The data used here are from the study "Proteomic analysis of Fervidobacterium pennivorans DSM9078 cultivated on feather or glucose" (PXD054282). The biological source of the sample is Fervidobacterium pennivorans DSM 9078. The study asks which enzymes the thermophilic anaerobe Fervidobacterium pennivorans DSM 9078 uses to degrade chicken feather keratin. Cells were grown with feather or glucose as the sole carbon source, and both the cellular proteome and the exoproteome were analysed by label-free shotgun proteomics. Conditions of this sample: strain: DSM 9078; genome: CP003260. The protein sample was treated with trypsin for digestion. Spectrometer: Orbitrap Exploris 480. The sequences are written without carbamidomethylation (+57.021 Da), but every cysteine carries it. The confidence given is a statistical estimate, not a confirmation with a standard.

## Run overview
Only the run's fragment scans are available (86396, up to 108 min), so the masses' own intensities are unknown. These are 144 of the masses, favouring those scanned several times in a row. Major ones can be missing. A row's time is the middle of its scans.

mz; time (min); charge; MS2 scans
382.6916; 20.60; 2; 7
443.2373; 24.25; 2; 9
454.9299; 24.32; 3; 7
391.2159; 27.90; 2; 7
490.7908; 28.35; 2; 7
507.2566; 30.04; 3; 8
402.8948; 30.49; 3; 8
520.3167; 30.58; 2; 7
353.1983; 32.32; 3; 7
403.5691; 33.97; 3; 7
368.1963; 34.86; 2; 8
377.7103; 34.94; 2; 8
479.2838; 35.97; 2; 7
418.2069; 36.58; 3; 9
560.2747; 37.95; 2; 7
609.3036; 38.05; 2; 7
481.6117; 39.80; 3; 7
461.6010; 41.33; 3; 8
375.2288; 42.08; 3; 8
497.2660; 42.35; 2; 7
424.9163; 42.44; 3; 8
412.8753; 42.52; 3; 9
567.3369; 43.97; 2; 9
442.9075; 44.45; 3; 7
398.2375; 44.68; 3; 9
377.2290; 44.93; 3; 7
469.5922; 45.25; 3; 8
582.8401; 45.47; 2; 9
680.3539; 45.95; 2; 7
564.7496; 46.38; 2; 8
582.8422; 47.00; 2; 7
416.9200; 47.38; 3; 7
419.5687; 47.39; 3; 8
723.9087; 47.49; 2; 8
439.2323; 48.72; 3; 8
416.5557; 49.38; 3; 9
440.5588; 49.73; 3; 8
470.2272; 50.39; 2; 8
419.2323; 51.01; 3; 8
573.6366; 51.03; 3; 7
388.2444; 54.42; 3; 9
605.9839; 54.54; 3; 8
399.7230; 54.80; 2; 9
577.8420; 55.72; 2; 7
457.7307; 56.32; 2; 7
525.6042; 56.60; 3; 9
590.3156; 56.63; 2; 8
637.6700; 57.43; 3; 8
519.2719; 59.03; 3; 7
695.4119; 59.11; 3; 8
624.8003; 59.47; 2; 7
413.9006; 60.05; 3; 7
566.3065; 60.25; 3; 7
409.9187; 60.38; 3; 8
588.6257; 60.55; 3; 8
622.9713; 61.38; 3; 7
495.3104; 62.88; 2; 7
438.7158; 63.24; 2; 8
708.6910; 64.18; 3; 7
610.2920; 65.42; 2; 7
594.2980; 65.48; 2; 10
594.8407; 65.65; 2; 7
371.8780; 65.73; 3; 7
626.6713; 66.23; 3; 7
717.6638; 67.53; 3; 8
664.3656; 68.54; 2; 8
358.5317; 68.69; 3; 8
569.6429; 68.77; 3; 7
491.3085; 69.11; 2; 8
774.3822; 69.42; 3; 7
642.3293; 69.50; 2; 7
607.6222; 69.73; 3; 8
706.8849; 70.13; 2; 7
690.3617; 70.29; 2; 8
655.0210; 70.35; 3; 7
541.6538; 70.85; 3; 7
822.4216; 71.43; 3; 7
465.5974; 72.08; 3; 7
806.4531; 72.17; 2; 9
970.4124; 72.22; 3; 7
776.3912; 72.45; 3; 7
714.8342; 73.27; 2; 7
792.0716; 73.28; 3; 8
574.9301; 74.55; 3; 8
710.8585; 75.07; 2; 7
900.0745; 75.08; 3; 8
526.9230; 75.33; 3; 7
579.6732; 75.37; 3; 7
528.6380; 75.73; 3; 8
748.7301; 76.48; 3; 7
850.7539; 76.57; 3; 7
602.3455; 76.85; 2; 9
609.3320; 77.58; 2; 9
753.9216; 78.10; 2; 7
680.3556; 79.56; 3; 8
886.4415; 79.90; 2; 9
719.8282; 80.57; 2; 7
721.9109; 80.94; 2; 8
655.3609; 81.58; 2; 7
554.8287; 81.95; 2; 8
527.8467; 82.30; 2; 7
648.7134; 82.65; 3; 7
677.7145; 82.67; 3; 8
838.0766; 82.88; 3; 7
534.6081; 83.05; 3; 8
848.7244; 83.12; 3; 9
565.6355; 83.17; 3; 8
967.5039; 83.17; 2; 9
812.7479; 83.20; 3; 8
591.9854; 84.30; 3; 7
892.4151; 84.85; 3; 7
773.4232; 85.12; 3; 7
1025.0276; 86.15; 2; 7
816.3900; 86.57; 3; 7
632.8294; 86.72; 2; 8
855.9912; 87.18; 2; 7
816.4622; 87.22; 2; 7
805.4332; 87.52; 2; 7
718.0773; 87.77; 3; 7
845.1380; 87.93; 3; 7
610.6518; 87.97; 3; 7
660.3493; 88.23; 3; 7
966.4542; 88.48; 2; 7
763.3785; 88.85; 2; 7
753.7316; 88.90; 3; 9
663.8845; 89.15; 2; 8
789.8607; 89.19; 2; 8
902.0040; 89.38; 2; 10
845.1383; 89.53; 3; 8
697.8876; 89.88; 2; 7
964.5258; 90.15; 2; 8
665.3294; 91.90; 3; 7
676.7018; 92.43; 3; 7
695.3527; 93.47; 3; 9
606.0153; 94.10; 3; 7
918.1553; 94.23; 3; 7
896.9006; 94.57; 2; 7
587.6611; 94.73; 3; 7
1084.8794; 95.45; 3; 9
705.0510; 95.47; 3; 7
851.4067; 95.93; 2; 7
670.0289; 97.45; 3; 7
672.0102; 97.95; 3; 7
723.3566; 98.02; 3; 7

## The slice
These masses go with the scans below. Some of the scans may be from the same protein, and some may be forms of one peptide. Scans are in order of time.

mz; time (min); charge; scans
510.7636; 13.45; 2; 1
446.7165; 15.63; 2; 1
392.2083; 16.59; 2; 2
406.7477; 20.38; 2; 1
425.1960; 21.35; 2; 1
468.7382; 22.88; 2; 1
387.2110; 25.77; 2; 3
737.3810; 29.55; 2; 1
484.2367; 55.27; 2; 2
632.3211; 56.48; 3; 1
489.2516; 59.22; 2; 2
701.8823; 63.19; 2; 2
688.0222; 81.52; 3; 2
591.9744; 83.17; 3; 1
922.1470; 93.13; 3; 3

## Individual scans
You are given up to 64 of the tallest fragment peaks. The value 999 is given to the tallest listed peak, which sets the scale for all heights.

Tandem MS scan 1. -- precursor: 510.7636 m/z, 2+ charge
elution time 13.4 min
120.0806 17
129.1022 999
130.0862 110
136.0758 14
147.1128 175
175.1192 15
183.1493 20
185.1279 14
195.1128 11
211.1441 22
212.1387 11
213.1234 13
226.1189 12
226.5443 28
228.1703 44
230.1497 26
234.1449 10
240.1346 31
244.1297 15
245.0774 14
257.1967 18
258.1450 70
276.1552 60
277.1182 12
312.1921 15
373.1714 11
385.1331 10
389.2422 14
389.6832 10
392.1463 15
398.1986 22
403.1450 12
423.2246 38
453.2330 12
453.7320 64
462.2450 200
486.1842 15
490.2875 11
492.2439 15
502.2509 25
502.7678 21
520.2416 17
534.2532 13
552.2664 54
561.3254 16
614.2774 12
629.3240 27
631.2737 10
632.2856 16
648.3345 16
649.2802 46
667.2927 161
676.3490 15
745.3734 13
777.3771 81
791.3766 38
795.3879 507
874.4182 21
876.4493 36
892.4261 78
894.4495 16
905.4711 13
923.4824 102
What it could be:
* KTDDATIEK [0.99]
Explained peaks:
- 129.1022: y1-H2O+
- 130.0862: y1-NH3+
- 147.1128: y1+
- 212.1387: b2-H2O+
- 213.1234: b2-NH3+
- 230.1497: b2+
- 258.1450: y2-H2O+
- 276.1552: y2+
- 389.2422: y3+
- 403.1450: TDDA internal
- 490.2875: y4+
- 502.2509: prec-NH3++
- 561.3254: y5+
- 614.2774: b6-H2O+
- 632.2856: b6+
- 676.3490: y6+
- 745.3734: b7+
- 791.3766: y7+
- 874.4182: b8+
- 892.4261: y8+

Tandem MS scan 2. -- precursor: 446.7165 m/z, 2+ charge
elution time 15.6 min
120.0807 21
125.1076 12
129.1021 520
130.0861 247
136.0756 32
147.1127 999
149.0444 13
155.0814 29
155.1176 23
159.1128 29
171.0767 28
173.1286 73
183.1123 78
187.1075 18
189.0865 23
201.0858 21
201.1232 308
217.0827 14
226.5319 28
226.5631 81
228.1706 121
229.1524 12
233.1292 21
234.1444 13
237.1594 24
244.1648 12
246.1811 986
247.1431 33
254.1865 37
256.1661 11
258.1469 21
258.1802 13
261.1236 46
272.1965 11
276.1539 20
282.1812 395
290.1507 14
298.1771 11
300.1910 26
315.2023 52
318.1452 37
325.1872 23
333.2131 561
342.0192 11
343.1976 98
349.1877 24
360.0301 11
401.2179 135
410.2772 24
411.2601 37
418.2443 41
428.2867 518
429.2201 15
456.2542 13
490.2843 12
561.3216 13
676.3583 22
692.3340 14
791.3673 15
Against scan 1, this peptide measures about 128.09 Da lighter. Shared peaks include scan 1's y1+, y2+, y4+, y5+, y6+ and y7+.
What it could be:
* TDDATIEK [0.90]
Explained peaks:
- 129.1021: y1-H2O+
- 130.0861: y1-NH3+
- 147.1127: y1+
- 189.0865: a2+
- 217.0827: b2+
- 258.1469: y2-H2O+
- 276.1539: y2+
- 490.2843: y4+
- 561.3216: y5+
- 676.3583: y6+
- 791.3673: y7+

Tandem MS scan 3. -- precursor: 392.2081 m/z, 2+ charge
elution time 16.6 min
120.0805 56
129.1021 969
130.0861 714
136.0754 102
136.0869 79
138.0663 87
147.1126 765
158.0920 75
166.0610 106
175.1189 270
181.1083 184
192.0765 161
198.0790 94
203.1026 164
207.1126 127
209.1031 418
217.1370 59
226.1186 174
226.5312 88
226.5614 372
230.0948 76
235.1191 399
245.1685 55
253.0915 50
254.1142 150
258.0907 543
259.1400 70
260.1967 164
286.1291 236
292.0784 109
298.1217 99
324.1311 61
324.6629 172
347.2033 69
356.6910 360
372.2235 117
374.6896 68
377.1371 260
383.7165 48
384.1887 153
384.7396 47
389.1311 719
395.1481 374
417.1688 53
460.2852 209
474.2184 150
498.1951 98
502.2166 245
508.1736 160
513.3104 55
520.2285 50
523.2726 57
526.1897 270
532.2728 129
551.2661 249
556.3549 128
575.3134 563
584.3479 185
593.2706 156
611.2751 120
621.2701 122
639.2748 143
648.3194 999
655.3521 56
What it could be:
* AHDIATR [0.99]
Explained peaks:
- 158.0920: y1-NH3+
- 175.1189: y1+
- 181.1083: a2+
- 209.1031: b2+
- 259.1400: y2-NH3+
- 324.1311: b3+
- 347.2033: y3+
- 356.6910: y6++
- 460.2852: y4+
- 575.3134: y5+

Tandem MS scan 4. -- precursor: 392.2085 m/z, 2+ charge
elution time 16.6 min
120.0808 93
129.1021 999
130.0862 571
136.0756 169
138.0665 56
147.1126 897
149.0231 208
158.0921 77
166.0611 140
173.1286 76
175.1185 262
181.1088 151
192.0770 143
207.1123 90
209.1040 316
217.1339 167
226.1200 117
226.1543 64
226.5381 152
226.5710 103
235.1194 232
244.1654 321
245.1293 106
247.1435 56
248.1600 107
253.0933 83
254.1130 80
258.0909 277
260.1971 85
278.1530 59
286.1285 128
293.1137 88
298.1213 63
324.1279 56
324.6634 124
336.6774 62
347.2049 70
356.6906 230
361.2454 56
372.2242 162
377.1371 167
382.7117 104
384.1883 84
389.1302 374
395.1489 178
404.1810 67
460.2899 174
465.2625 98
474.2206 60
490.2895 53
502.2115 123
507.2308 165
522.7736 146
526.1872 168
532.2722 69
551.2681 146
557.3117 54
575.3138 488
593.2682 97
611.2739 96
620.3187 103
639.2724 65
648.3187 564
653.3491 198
The same precursor as scan 3 and at about the same time. The peaks in common include that scan's b2+, b3+, y1+, y3+, y4+, y5+ and y6++.
What it could be:
* AHDIATR [0.98]
Explained peaks:
- 158.0921: y1-NH3+
- 175.1185: y1+
- 181.1088: a2+
- 209.1040: b2+
- 324.1279: b3+
- 347.2049: y3+
- 356.6906: y6++
- 460.2899: y4+
- 557.3117: y5-H2O+
- 575.3138: y5+

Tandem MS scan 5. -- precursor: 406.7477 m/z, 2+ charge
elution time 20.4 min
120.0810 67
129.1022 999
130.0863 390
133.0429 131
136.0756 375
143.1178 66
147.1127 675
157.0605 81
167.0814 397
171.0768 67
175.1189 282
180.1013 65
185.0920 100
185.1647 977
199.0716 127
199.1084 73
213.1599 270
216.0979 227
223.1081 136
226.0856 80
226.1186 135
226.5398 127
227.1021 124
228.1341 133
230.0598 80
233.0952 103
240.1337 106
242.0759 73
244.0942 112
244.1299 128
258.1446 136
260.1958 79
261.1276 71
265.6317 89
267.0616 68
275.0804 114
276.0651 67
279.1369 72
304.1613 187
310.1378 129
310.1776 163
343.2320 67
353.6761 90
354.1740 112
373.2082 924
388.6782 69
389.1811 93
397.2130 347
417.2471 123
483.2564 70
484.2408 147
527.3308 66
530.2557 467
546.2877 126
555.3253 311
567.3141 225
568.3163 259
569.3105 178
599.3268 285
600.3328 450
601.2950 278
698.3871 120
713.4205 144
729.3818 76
What it could be:
* VIVQPEK [0.90]
Explained peaks:
- 129.1022: y1-H2O+
- 130.0863: y1-NH3+
- 147.1127: y1+
- 185.1647: a2+
- 213.1599: b2+
- 258.1446: y2-H2O+
- 373.2082: y3+
- 483.2564: y4-H2O+
- 484.2408: y4-NH3+
- 600.3328: y5+
- 713.4205: y6+

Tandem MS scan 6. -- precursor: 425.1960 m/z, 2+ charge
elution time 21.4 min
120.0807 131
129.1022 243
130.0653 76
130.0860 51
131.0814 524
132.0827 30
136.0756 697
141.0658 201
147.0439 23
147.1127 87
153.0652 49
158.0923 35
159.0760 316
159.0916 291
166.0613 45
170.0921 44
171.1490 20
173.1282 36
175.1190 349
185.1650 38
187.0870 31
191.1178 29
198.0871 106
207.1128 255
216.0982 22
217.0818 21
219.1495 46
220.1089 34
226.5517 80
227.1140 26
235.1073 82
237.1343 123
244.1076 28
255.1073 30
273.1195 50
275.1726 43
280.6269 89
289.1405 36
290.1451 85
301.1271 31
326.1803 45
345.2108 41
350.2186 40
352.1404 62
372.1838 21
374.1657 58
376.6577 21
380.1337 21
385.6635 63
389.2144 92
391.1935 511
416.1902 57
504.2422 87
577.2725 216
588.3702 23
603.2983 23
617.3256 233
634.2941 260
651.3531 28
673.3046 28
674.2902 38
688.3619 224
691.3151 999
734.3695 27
What it could be:
* GTGGWTDR [0.99]
Explained peaks:
- 131.0814: a2+
- 132.0827: a2+ isotope
- 141.0658: b2-H2O+
- 158.0923: y1-NH3+
- 159.0760: b2+
- 159.0916: immonium W
- 175.1190: y1+
- 198.0871: b3-H2O+
- 216.0982: b3+
- 217.0818: TD internal
- 244.1076: GW internal
- 255.1073: b4-H2O+
- 273.1195: b4+
- 280.6269: y4-NH3++
- 289.1405: y4++
- 290.1451: y2+
- 301.1271: GGW internal
- 374.1657: y3-NH3+
- 391.1935: y3+
- 416.1902: prec-H2O++
- 577.2725: y4+
- 634.2941: y5+
- 673.3046: y6-H2O+
- 674.2902: y6-NH3+
- 691.3151: y6+

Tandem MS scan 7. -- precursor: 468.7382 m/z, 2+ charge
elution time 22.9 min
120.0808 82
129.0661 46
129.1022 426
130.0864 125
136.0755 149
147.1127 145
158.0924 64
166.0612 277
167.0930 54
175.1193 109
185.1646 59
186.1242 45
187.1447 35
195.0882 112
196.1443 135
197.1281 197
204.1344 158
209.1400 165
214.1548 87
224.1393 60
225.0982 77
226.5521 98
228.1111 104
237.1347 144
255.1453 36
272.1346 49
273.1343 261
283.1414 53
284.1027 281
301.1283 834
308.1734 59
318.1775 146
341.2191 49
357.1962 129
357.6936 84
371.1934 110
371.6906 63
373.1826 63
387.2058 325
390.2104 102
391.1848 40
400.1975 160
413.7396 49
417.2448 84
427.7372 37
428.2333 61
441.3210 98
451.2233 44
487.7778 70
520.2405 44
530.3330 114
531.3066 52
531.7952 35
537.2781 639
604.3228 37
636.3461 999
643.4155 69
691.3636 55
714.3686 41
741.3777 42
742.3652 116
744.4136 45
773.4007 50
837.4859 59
What it could be:
* YHVFTGGR [0.99]
Explained peaks:
- 120.0808: immonium F
- 136.0755: immonium Y
- 158.0924: y1-NH3+
- 175.1193: y1+
- 209.1400: HV-CO internal
- 237.1347: HV internal
- 272.1346: y3-NH3+
- 273.1343: a2+
- 301.1283: b2+
- 373.1826: y4-NH3+
- 387.2058: y7++
- 390.2104: y4+
- 400.1975: b3+
- 537.2781: y5+
- 636.3461: y6+
- 773.4007: y7+
Probable second peptide in the scan: QLVSHGHILVNGK, 3+, precursor 467.94. Ions: y1+ 147.1127, y2+ 204.1344, y3+ 318.1775, b3+ 341.2191, y4+ 417.2448, y5+ 530.3330, y6+ 643.4155

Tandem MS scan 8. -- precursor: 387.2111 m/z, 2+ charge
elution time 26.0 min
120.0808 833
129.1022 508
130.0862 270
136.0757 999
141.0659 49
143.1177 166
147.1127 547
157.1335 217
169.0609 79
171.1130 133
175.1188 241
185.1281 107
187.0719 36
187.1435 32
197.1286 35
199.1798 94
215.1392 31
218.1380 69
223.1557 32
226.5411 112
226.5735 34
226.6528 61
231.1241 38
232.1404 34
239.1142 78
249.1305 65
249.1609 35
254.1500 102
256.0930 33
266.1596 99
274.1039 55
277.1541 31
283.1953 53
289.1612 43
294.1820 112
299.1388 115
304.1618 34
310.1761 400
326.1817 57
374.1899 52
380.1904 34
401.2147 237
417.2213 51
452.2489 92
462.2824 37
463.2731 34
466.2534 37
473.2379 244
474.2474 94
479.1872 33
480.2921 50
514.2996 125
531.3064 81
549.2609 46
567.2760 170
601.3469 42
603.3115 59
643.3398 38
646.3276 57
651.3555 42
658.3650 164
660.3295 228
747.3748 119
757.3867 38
What it could be: unidentified

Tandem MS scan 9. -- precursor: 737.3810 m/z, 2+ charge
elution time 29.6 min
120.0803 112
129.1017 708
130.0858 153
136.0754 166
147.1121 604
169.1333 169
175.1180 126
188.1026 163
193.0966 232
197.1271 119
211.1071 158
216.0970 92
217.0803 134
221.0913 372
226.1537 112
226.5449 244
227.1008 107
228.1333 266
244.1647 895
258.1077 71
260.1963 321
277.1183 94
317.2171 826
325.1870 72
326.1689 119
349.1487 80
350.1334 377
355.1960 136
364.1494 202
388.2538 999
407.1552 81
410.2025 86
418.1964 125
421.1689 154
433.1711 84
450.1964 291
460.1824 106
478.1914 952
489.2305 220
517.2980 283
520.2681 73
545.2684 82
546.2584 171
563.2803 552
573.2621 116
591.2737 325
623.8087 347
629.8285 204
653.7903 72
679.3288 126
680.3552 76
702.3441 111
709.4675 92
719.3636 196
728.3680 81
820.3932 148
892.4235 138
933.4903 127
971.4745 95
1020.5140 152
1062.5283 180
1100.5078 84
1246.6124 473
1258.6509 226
What it could be:
* VQPEKTDDATIEK [0.60]
* NTPVELSEDDVKK [0.05]
Explained peaks under the best match:
- 129.1017: y1-H2O+
- 130.0858: y1-NH3+
- 147.1121: y1+
- 211.1071: b2-NH3+
- 228.1333: b2+
- 325.1870: b3+
- 623.8087: y11++
- 679.3288: y12-NH3++
- 728.3680: prec-H2O++
- 892.4235: y8+
- 1020.5140: y9+
- 1246.6124: y11+

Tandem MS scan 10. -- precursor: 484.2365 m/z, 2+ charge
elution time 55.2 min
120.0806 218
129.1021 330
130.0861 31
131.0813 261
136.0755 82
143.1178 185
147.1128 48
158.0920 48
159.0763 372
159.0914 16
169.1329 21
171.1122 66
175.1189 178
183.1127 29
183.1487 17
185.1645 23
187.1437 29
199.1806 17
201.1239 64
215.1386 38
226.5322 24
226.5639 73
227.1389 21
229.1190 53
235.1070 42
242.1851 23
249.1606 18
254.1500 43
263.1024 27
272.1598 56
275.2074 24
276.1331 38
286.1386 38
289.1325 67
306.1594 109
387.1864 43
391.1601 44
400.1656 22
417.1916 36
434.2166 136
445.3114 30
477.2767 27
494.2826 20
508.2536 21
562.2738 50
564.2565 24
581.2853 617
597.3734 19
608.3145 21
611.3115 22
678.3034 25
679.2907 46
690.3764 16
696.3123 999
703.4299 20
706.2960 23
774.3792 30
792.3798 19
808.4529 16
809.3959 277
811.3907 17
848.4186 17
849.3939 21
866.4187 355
What it could be:
* TGLDFQMR [0.99]
Explained peaks:
- 120.0806: immonium F
- 131.0813: a2+
- 143.1178: GL-CO internal
- 158.0920: y1-NH3+
- 159.0763: b2+
- 171.1122: GL internal
- 175.1189: y1+
- 201.1239: LD-CO internal
- 229.1190: LD internal
- 235.1070: DF-CO internal
- 254.1500: b3-H2O+
- 263.1024: DF internal
- 272.1598: b3+
- 276.1331: FQ internal
- 286.1386: GLD internal
- 289.1325: y2-NH3+
- 306.1594: y2+
- 387.1864: b4+
- 391.1601: DFQ internal
- 417.1916: y3-NH3+
- 434.2166: y3+
- 564.2565: y4-NH3+
- 581.2853: y4+
- 678.3034: y5-H2O+
- 679.2907: y5-NH3+
- 696.3123: y5+
- 809.3959: y6+
- 849.3939: y7-NH3+
- 866.4187: y7+

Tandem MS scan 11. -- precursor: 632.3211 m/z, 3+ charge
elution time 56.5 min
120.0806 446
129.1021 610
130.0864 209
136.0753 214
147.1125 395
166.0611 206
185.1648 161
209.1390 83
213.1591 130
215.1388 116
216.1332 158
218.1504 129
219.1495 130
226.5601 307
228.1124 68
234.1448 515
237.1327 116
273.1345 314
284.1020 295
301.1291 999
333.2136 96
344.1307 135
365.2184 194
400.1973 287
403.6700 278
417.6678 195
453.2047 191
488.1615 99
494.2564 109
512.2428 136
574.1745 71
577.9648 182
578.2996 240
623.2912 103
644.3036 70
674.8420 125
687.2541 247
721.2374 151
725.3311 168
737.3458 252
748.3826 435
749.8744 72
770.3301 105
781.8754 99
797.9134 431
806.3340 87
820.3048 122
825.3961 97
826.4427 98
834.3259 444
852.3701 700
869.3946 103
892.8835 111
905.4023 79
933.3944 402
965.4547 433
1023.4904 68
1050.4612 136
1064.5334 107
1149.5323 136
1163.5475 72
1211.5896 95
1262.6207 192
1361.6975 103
What it could be:
* YHVFTGGRDGVMELVSK [0.90]
Explained peaks:
- 120.0806: immonium F
- 129.1021: y1-H2O+
- 130.0864: y1-NH3+
- 136.0753: immonium Y
- 147.1125: y1+
- 215.1388: y4-NH3++
- 216.1332: y2-H2O+
- 234.1448: y2+
- 273.1345: a2+
- 301.1291: b2+
- 333.2136: y3+
- 400.1973: b3+
- 577.9648: y16+++
- 578.2996: y16+++ isotope
- 674.8420: y13++
- 725.3311: b13++
- 748.3826: y14++
- 781.8754: b14++
- 797.9134: y15++
Probable second peptide in the scan: ICM(+15.99)HEFVIDNEEFAK, 3+, precursor 633.29. Ions: y2+ 218.1504, y3+ 365.2184, y4+ 494.2564, b5+ 687.2541, y6+ 737.3458, b6+ 834.3259, y7+ 852.3701, b7+ 933.3944, y8+ 965.4547, y10+ 1211.5896

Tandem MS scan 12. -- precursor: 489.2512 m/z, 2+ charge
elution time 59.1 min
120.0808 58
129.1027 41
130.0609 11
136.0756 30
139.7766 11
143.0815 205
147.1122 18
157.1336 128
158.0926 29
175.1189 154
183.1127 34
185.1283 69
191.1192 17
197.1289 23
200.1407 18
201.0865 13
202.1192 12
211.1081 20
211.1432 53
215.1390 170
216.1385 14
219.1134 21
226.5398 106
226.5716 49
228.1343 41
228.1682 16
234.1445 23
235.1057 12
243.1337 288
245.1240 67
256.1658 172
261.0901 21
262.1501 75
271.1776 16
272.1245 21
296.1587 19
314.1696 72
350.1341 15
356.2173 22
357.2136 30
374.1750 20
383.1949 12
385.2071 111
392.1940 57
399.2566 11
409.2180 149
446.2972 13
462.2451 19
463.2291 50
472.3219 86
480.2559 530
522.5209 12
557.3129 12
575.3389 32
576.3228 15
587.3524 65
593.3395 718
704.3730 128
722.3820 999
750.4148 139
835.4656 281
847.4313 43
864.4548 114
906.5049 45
What it could be:
* DGVMELVSK [0.90]
Explained peaks:
- 129.1027: y1-H2O+
- 147.1122: y1+
- 215.1390: y4-NH3++
- 234.1445: y2+
- 272.1245: b3+
- 446.2972: y4+
- 575.3389: y5+
Probable second peptide in the scan: AAIEIAFSR, 2+, precursor 489.27. Ions: b2+ 143.0815, y1+ 175.1189, b3+ 256.1658, y2+ 262.1501, b4+ 385.2071, y3+ 409.2180, y4+ 480.2559, y5+ 593.3395, y6+ 722.3820, y7+ 835.4656, y8+ 906.5049

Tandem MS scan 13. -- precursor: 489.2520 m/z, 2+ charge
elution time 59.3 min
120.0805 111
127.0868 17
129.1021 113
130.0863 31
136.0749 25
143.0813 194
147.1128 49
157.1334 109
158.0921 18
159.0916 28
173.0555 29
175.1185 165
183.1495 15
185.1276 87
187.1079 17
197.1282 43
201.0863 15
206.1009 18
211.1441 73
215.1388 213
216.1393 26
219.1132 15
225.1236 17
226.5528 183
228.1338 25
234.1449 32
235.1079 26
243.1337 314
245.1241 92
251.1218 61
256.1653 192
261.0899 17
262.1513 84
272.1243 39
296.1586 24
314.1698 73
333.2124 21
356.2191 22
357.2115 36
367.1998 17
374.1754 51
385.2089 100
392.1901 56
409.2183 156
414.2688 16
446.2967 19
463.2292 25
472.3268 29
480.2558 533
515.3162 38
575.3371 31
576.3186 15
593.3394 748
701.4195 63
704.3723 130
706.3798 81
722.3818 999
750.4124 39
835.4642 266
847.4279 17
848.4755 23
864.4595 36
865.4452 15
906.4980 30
The same precursor as scan 12 and at about the same time. Shared peaks include scan 12's b3+, y1+, y2+, y4+ and y5+.
What it could be:
* DGVMELVSK [0.99]
Explained peaks:
- 129.1021: y1-H2O+
- 130.0863: y1-NH3+
- 147.1128: y1+
- 173.0555: b2+
- 215.1388: y4-NH3++
- 234.1449: y2+
- 272.1243: b3+
- 333.2124: y3+
- 446.2967: y4+
- 575.3371: y5+
- 706.3798: y6+
Probable second peptide in the scan: AAIEIAFSR, 2+, precursor 489.27. Ions: b2+ 143.0813, y1+ 175.1185, b3+ 256.1653, y2+ 262.1513, b4+ 385.2089, y3+ 409.2183, y4+ 480.2558, y5+ 593.3394, y6+ 722.3818, y7+ 835.4642, y8+ 906.4980

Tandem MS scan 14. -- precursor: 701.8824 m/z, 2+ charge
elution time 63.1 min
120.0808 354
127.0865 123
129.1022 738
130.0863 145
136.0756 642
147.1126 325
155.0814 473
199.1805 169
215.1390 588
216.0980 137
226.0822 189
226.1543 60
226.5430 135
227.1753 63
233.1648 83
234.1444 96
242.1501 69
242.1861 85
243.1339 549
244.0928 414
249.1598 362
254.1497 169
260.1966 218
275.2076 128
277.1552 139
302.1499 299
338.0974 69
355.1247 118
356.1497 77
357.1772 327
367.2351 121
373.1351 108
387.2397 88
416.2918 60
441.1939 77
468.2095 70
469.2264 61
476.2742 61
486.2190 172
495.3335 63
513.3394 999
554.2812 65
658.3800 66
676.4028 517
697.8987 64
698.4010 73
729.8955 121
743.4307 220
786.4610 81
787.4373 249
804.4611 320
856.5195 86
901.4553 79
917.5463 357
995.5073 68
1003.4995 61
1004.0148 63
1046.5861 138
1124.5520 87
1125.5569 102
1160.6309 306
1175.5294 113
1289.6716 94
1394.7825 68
What it could be:
* IENELQYPGVLK [0.99]
Explained peaks:
- 127.0865: PG-CO internal
- 129.1022: y1-H2O+
- 130.0863: y1-NH3+
- 136.0756: immonium Y
- 147.1126: y1+
- 155.0814: PG internal
- 215.1390: a2+
- 216.0980: EN-CO internal
- 226.0822: EN-H2O internal
- 242.1501: LQ internal
- 242.1861: y2-H2O+
- 243.1339: b2+
- 244.0928: EN internal
- 254.1497: PGV internal
- 260.1966: y2+
- 355.1247: ENE-H2O internal
- 357.1772: b3+
- 367.2351: PGVL internal
- 373.1351: ENE internal
- 468.2095: b4-H2O+
- 486.2190: b4+
- 513.3394: y5+
- 676.4028: y6+
- 787.4373: y7-NH3+
- 804.4611: y7+
- 917.5463: y8+
- 1046.5861: y9+
- 1125.5569: b10-H2O+
- 1160.6309: y10+
- 1289.6716: y11+

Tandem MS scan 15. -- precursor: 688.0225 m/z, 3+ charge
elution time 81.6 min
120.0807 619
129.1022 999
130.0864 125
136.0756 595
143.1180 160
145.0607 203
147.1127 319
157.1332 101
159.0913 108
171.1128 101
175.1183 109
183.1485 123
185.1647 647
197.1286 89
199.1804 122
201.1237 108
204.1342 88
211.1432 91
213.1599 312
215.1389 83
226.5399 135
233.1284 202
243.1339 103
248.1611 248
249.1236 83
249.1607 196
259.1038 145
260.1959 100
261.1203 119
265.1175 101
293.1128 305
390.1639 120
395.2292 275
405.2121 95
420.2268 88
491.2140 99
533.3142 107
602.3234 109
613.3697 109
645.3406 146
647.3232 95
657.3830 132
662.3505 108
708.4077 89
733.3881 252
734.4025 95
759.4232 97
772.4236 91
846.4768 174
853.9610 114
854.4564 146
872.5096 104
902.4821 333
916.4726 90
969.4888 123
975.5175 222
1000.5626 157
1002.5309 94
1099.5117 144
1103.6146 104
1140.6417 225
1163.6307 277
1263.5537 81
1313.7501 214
What it could be:
* SGNPYETPIKEIAELCLK [0.99]
Explained peaks:
- 129.1022: y1-H2O+
- 130.0864: y1-NH3+
- 136.0756: immonium Y
- 145.0607: b2+
- 147.1127: y1+
- 259.1038: b3+
- 260.1959: y2+
- 390.1639: PYE internal
- 420.2268: y3+
- 491.2140: PYET internal
- 533.3142: y4+
- 657.3830: y11++
- 662.3505: y5+
- 733.3881: y6+
- 772.4236: y13++
- 846.4768: y7+
- 853.9610: y14++
- 854.4564: y14++ isotope
- 902.4821: y15++
- 975.5175: y8+
- 1103.6146: y9+
- 1313.7501: y11+

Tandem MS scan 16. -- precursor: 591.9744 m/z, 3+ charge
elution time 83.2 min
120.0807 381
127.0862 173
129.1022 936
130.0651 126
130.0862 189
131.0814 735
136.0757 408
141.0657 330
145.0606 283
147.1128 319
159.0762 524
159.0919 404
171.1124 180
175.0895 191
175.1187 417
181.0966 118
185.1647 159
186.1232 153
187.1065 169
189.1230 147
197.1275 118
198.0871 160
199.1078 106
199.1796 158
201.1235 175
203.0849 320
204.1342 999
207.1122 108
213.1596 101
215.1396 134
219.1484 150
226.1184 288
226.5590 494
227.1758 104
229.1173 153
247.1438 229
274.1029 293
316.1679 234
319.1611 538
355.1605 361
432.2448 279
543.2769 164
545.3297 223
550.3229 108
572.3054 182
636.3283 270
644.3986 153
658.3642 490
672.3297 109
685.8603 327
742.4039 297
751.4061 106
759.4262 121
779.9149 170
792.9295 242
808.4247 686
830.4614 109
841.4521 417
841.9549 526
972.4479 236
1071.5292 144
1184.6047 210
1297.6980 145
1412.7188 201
What it could be:
* GTGGWTDRIADVLIDGK [0.99]
Explained peaks:
- 129.1022: y1-H2O+
- 130.0862: y1-NH3+
- 131.0814: a2+
- 141.0657: b2-H2O+
- 147.1128: y1+
- 159.0762: b2+
- 159.0919: immonium W
- 185.1647: VL-CO internal
- 186.1232: y2-H2O+
- 187.1065: y2-NH3+
- 198.0871: b3-H2O+
- 199.1796: LI-CO internal
- 201.1235: ID-CO internal
- 204.1342: y2+
- 213.1596: VL internal
- 227.1758: LI internal
- 229.1173: ID internal
- 319.1611: y3+
- 432.2448: y4+
- 545.3297: y5+
- 550.3229: y10++
- 644.3986: y6+
- 658.3642: y12++
- 742.4039: y7-NH3+
- 751.4061: y13++
- 759.4262: y7+
- 779.9149: y14++
- 808.4247: y15++
- 830.4614: y8+

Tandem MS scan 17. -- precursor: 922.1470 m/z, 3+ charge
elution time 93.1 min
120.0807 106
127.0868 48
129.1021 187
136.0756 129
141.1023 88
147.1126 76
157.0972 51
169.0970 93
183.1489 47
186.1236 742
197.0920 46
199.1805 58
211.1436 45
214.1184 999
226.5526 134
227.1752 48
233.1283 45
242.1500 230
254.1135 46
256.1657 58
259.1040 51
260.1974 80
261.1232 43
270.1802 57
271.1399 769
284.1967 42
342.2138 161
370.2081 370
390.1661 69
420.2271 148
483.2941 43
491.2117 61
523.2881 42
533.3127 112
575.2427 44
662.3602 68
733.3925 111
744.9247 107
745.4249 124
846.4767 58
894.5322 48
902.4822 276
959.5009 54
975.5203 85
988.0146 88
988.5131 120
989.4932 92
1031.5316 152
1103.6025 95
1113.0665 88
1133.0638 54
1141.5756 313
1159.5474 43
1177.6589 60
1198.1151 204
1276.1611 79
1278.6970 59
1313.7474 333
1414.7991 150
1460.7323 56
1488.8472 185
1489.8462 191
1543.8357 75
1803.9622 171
Relative to scan 15, the neutral mass is about 702.37 Da heavier. The peaks in common include that scan's y4+, y5+, y6+, y7+, y8+, y9+, y11+ and y15++.
What it could be:
* NVGVIGYSGNPYETPIKEIAELCLK [0.99]
Explained peaks:
- 129.1021: y1-H2O+
- 136.0756: immonium Y
- 147.1126: y1+
- 157.0972: VG internal
- 183.1489: PI-CO internal
- 186.1236: a2+
- 197.0920: b2-NH3+
- 211.1436: PI internal
- 214.1184: b2+
- 233.1283: PY-CO internal
- 254.1135: b3-NH3+
- 256.1657: VGV internal
- 259.1040: SGN internal
- 260.1974: y2+
- 261.1232: PY internal
- 270.1802: GVI internal
- 271.1399: b3+
- 342.2138: a4+
- 370.2081: b4+
- 390.1661: PYE internal
- 420.2271: y3+
- 483.2941: b5+
- 491.2117: PYET internal
- 523.2881: b6-NH3+
- 533.3127: y4+
- 662.3602: y5+
- 733.3925: y6+
- 846.4767: y7+
- 902.4822: y15++
- 959.5009: y16++
- 975.5203: y8+
- 988.0146: y17++
- 988.5131: y17++ isotope
- 1031.5316: y18++
- 1103.6025: y9+
- 1113.0665: y19++
- 1133.0638: y20-NH3++
- 1141.5756: y20++
- 1198.1151: y21++
- 1276.1611: y23++
- 1313.7474: y11+
- 1414.7991: y12+
- 1543.8357: y13+
- 1803.9622: y15+

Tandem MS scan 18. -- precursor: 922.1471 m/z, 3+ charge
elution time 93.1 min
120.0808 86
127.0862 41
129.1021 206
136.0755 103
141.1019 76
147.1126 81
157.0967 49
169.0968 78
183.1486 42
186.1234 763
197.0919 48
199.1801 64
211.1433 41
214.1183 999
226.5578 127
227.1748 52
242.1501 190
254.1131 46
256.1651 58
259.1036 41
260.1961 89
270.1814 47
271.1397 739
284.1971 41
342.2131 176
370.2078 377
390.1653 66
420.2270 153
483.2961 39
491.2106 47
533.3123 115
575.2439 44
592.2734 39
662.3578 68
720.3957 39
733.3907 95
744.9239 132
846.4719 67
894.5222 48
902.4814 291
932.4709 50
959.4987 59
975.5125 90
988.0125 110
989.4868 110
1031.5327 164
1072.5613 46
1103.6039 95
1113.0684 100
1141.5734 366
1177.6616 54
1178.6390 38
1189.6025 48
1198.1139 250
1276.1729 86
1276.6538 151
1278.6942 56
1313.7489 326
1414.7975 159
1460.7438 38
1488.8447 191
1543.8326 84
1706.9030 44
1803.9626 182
Same precursor as scan 17 and at about the same time. Shared peaks include scan 17's y15++, y16++, y17++, y18++, y19++, y20++, y21++ and y23++.
What it could be:
* NVGVIGYSGNPYETPIKEIAELCLK [0.99]
Explained peaks:
- 129.1021: y1-H2O+
- 136.0755: immonium Y
- 147.1126: y1+
- 157.0967: VG internal
- 183.1486: PI-CO internal
- 186.1234: a2+
- 197.0919: b2-NH3+
- 211.1433: PI internal
- 214.1183: b2+
- 254.1131: b3-NH3+
- 256.1651: VGV internal
- 259.1036: SGN internal
- 260.1961: y2+
- 270.1814: GVI internal
- 271.1397: b3+
- 342.2131: a4+
- 370.2078: b4+
- 390.1653: PYE internal
- 420.2270: y3+
- 483.2961: b5+
- 491.2106: PYET internal
- 533.3123: y4+
- 662.3578: y5+
- 733.3907: y6+
- 846.4719: y7+
- 902.4814: y15++
- 959.4987: y16++
- 975.5125: y8+
- 988.0125: y17++
- 1031.5327: y18++
- 1103.6039: y9+
- 1113.0684: y19++
- 1141.5734: y20++
- 1189.6025: y21-NH3++
- 1198.1139: y21++
- 1276.1729: y23++
- 1313.7489: y11+
- 1414.7975: y12+
- 1543.8326: y13+
- 1706.9030: y14+
- 1803.9626: y15+

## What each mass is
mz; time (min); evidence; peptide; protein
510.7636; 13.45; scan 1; KTDDATIEK; rny
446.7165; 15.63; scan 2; TDDATIEK; rny
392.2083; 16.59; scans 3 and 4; AHDIATR; rny
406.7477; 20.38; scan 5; VIVQPEK; rny
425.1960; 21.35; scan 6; GTGGWTDR; TIGR00725 family protein (H9UD09)
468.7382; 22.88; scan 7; YHVFTGGR; TIGR00725 family protein (H9UD09)
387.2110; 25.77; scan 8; not assigned; -
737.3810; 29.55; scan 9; VQPEKTDDATIEK (uncertain); rny, if the peptide is right
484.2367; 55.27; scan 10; TGLDFQMR; TIGR00725 family protein (H9UD09)
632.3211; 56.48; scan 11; YHVFTGGRDGVMELVSK; TIGR00725 family protein (H9UD09)
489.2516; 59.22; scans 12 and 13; DGVMELVSK; TIGR00725 family protein (H9UD09)
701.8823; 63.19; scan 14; IENELQYPGVLK; rny
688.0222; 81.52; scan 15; SGNPYETPIKEIAELCLK; TIGR00725 family protein (H9UD09)
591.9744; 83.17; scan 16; GTGGWTDRIADVLIDGK; TIGR00725 family protein (H9UD09)
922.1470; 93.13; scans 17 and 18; NVGVIGYSGNPYETPIKEIAELCLK; TIGR00725 family protein (H9UD09)

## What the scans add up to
- Scans 1, 2, 3, 4, 5 and 14: 5 peptides of Ribonuclease Y (rny, H9UDW2). These scans cover residues 469-483 and 485-503 of its 517 residues. Scan 9 may belong here too.
- Scans 6, 7, 10, 11, 12, 13, 15, 16, 17 and 18: 8 peptides of TIGR00725 family protein (Ferpe_1325, H9UD09). These scans cover residues 8-32, 41-57, 87-94 and 133-149 of its 177 residues.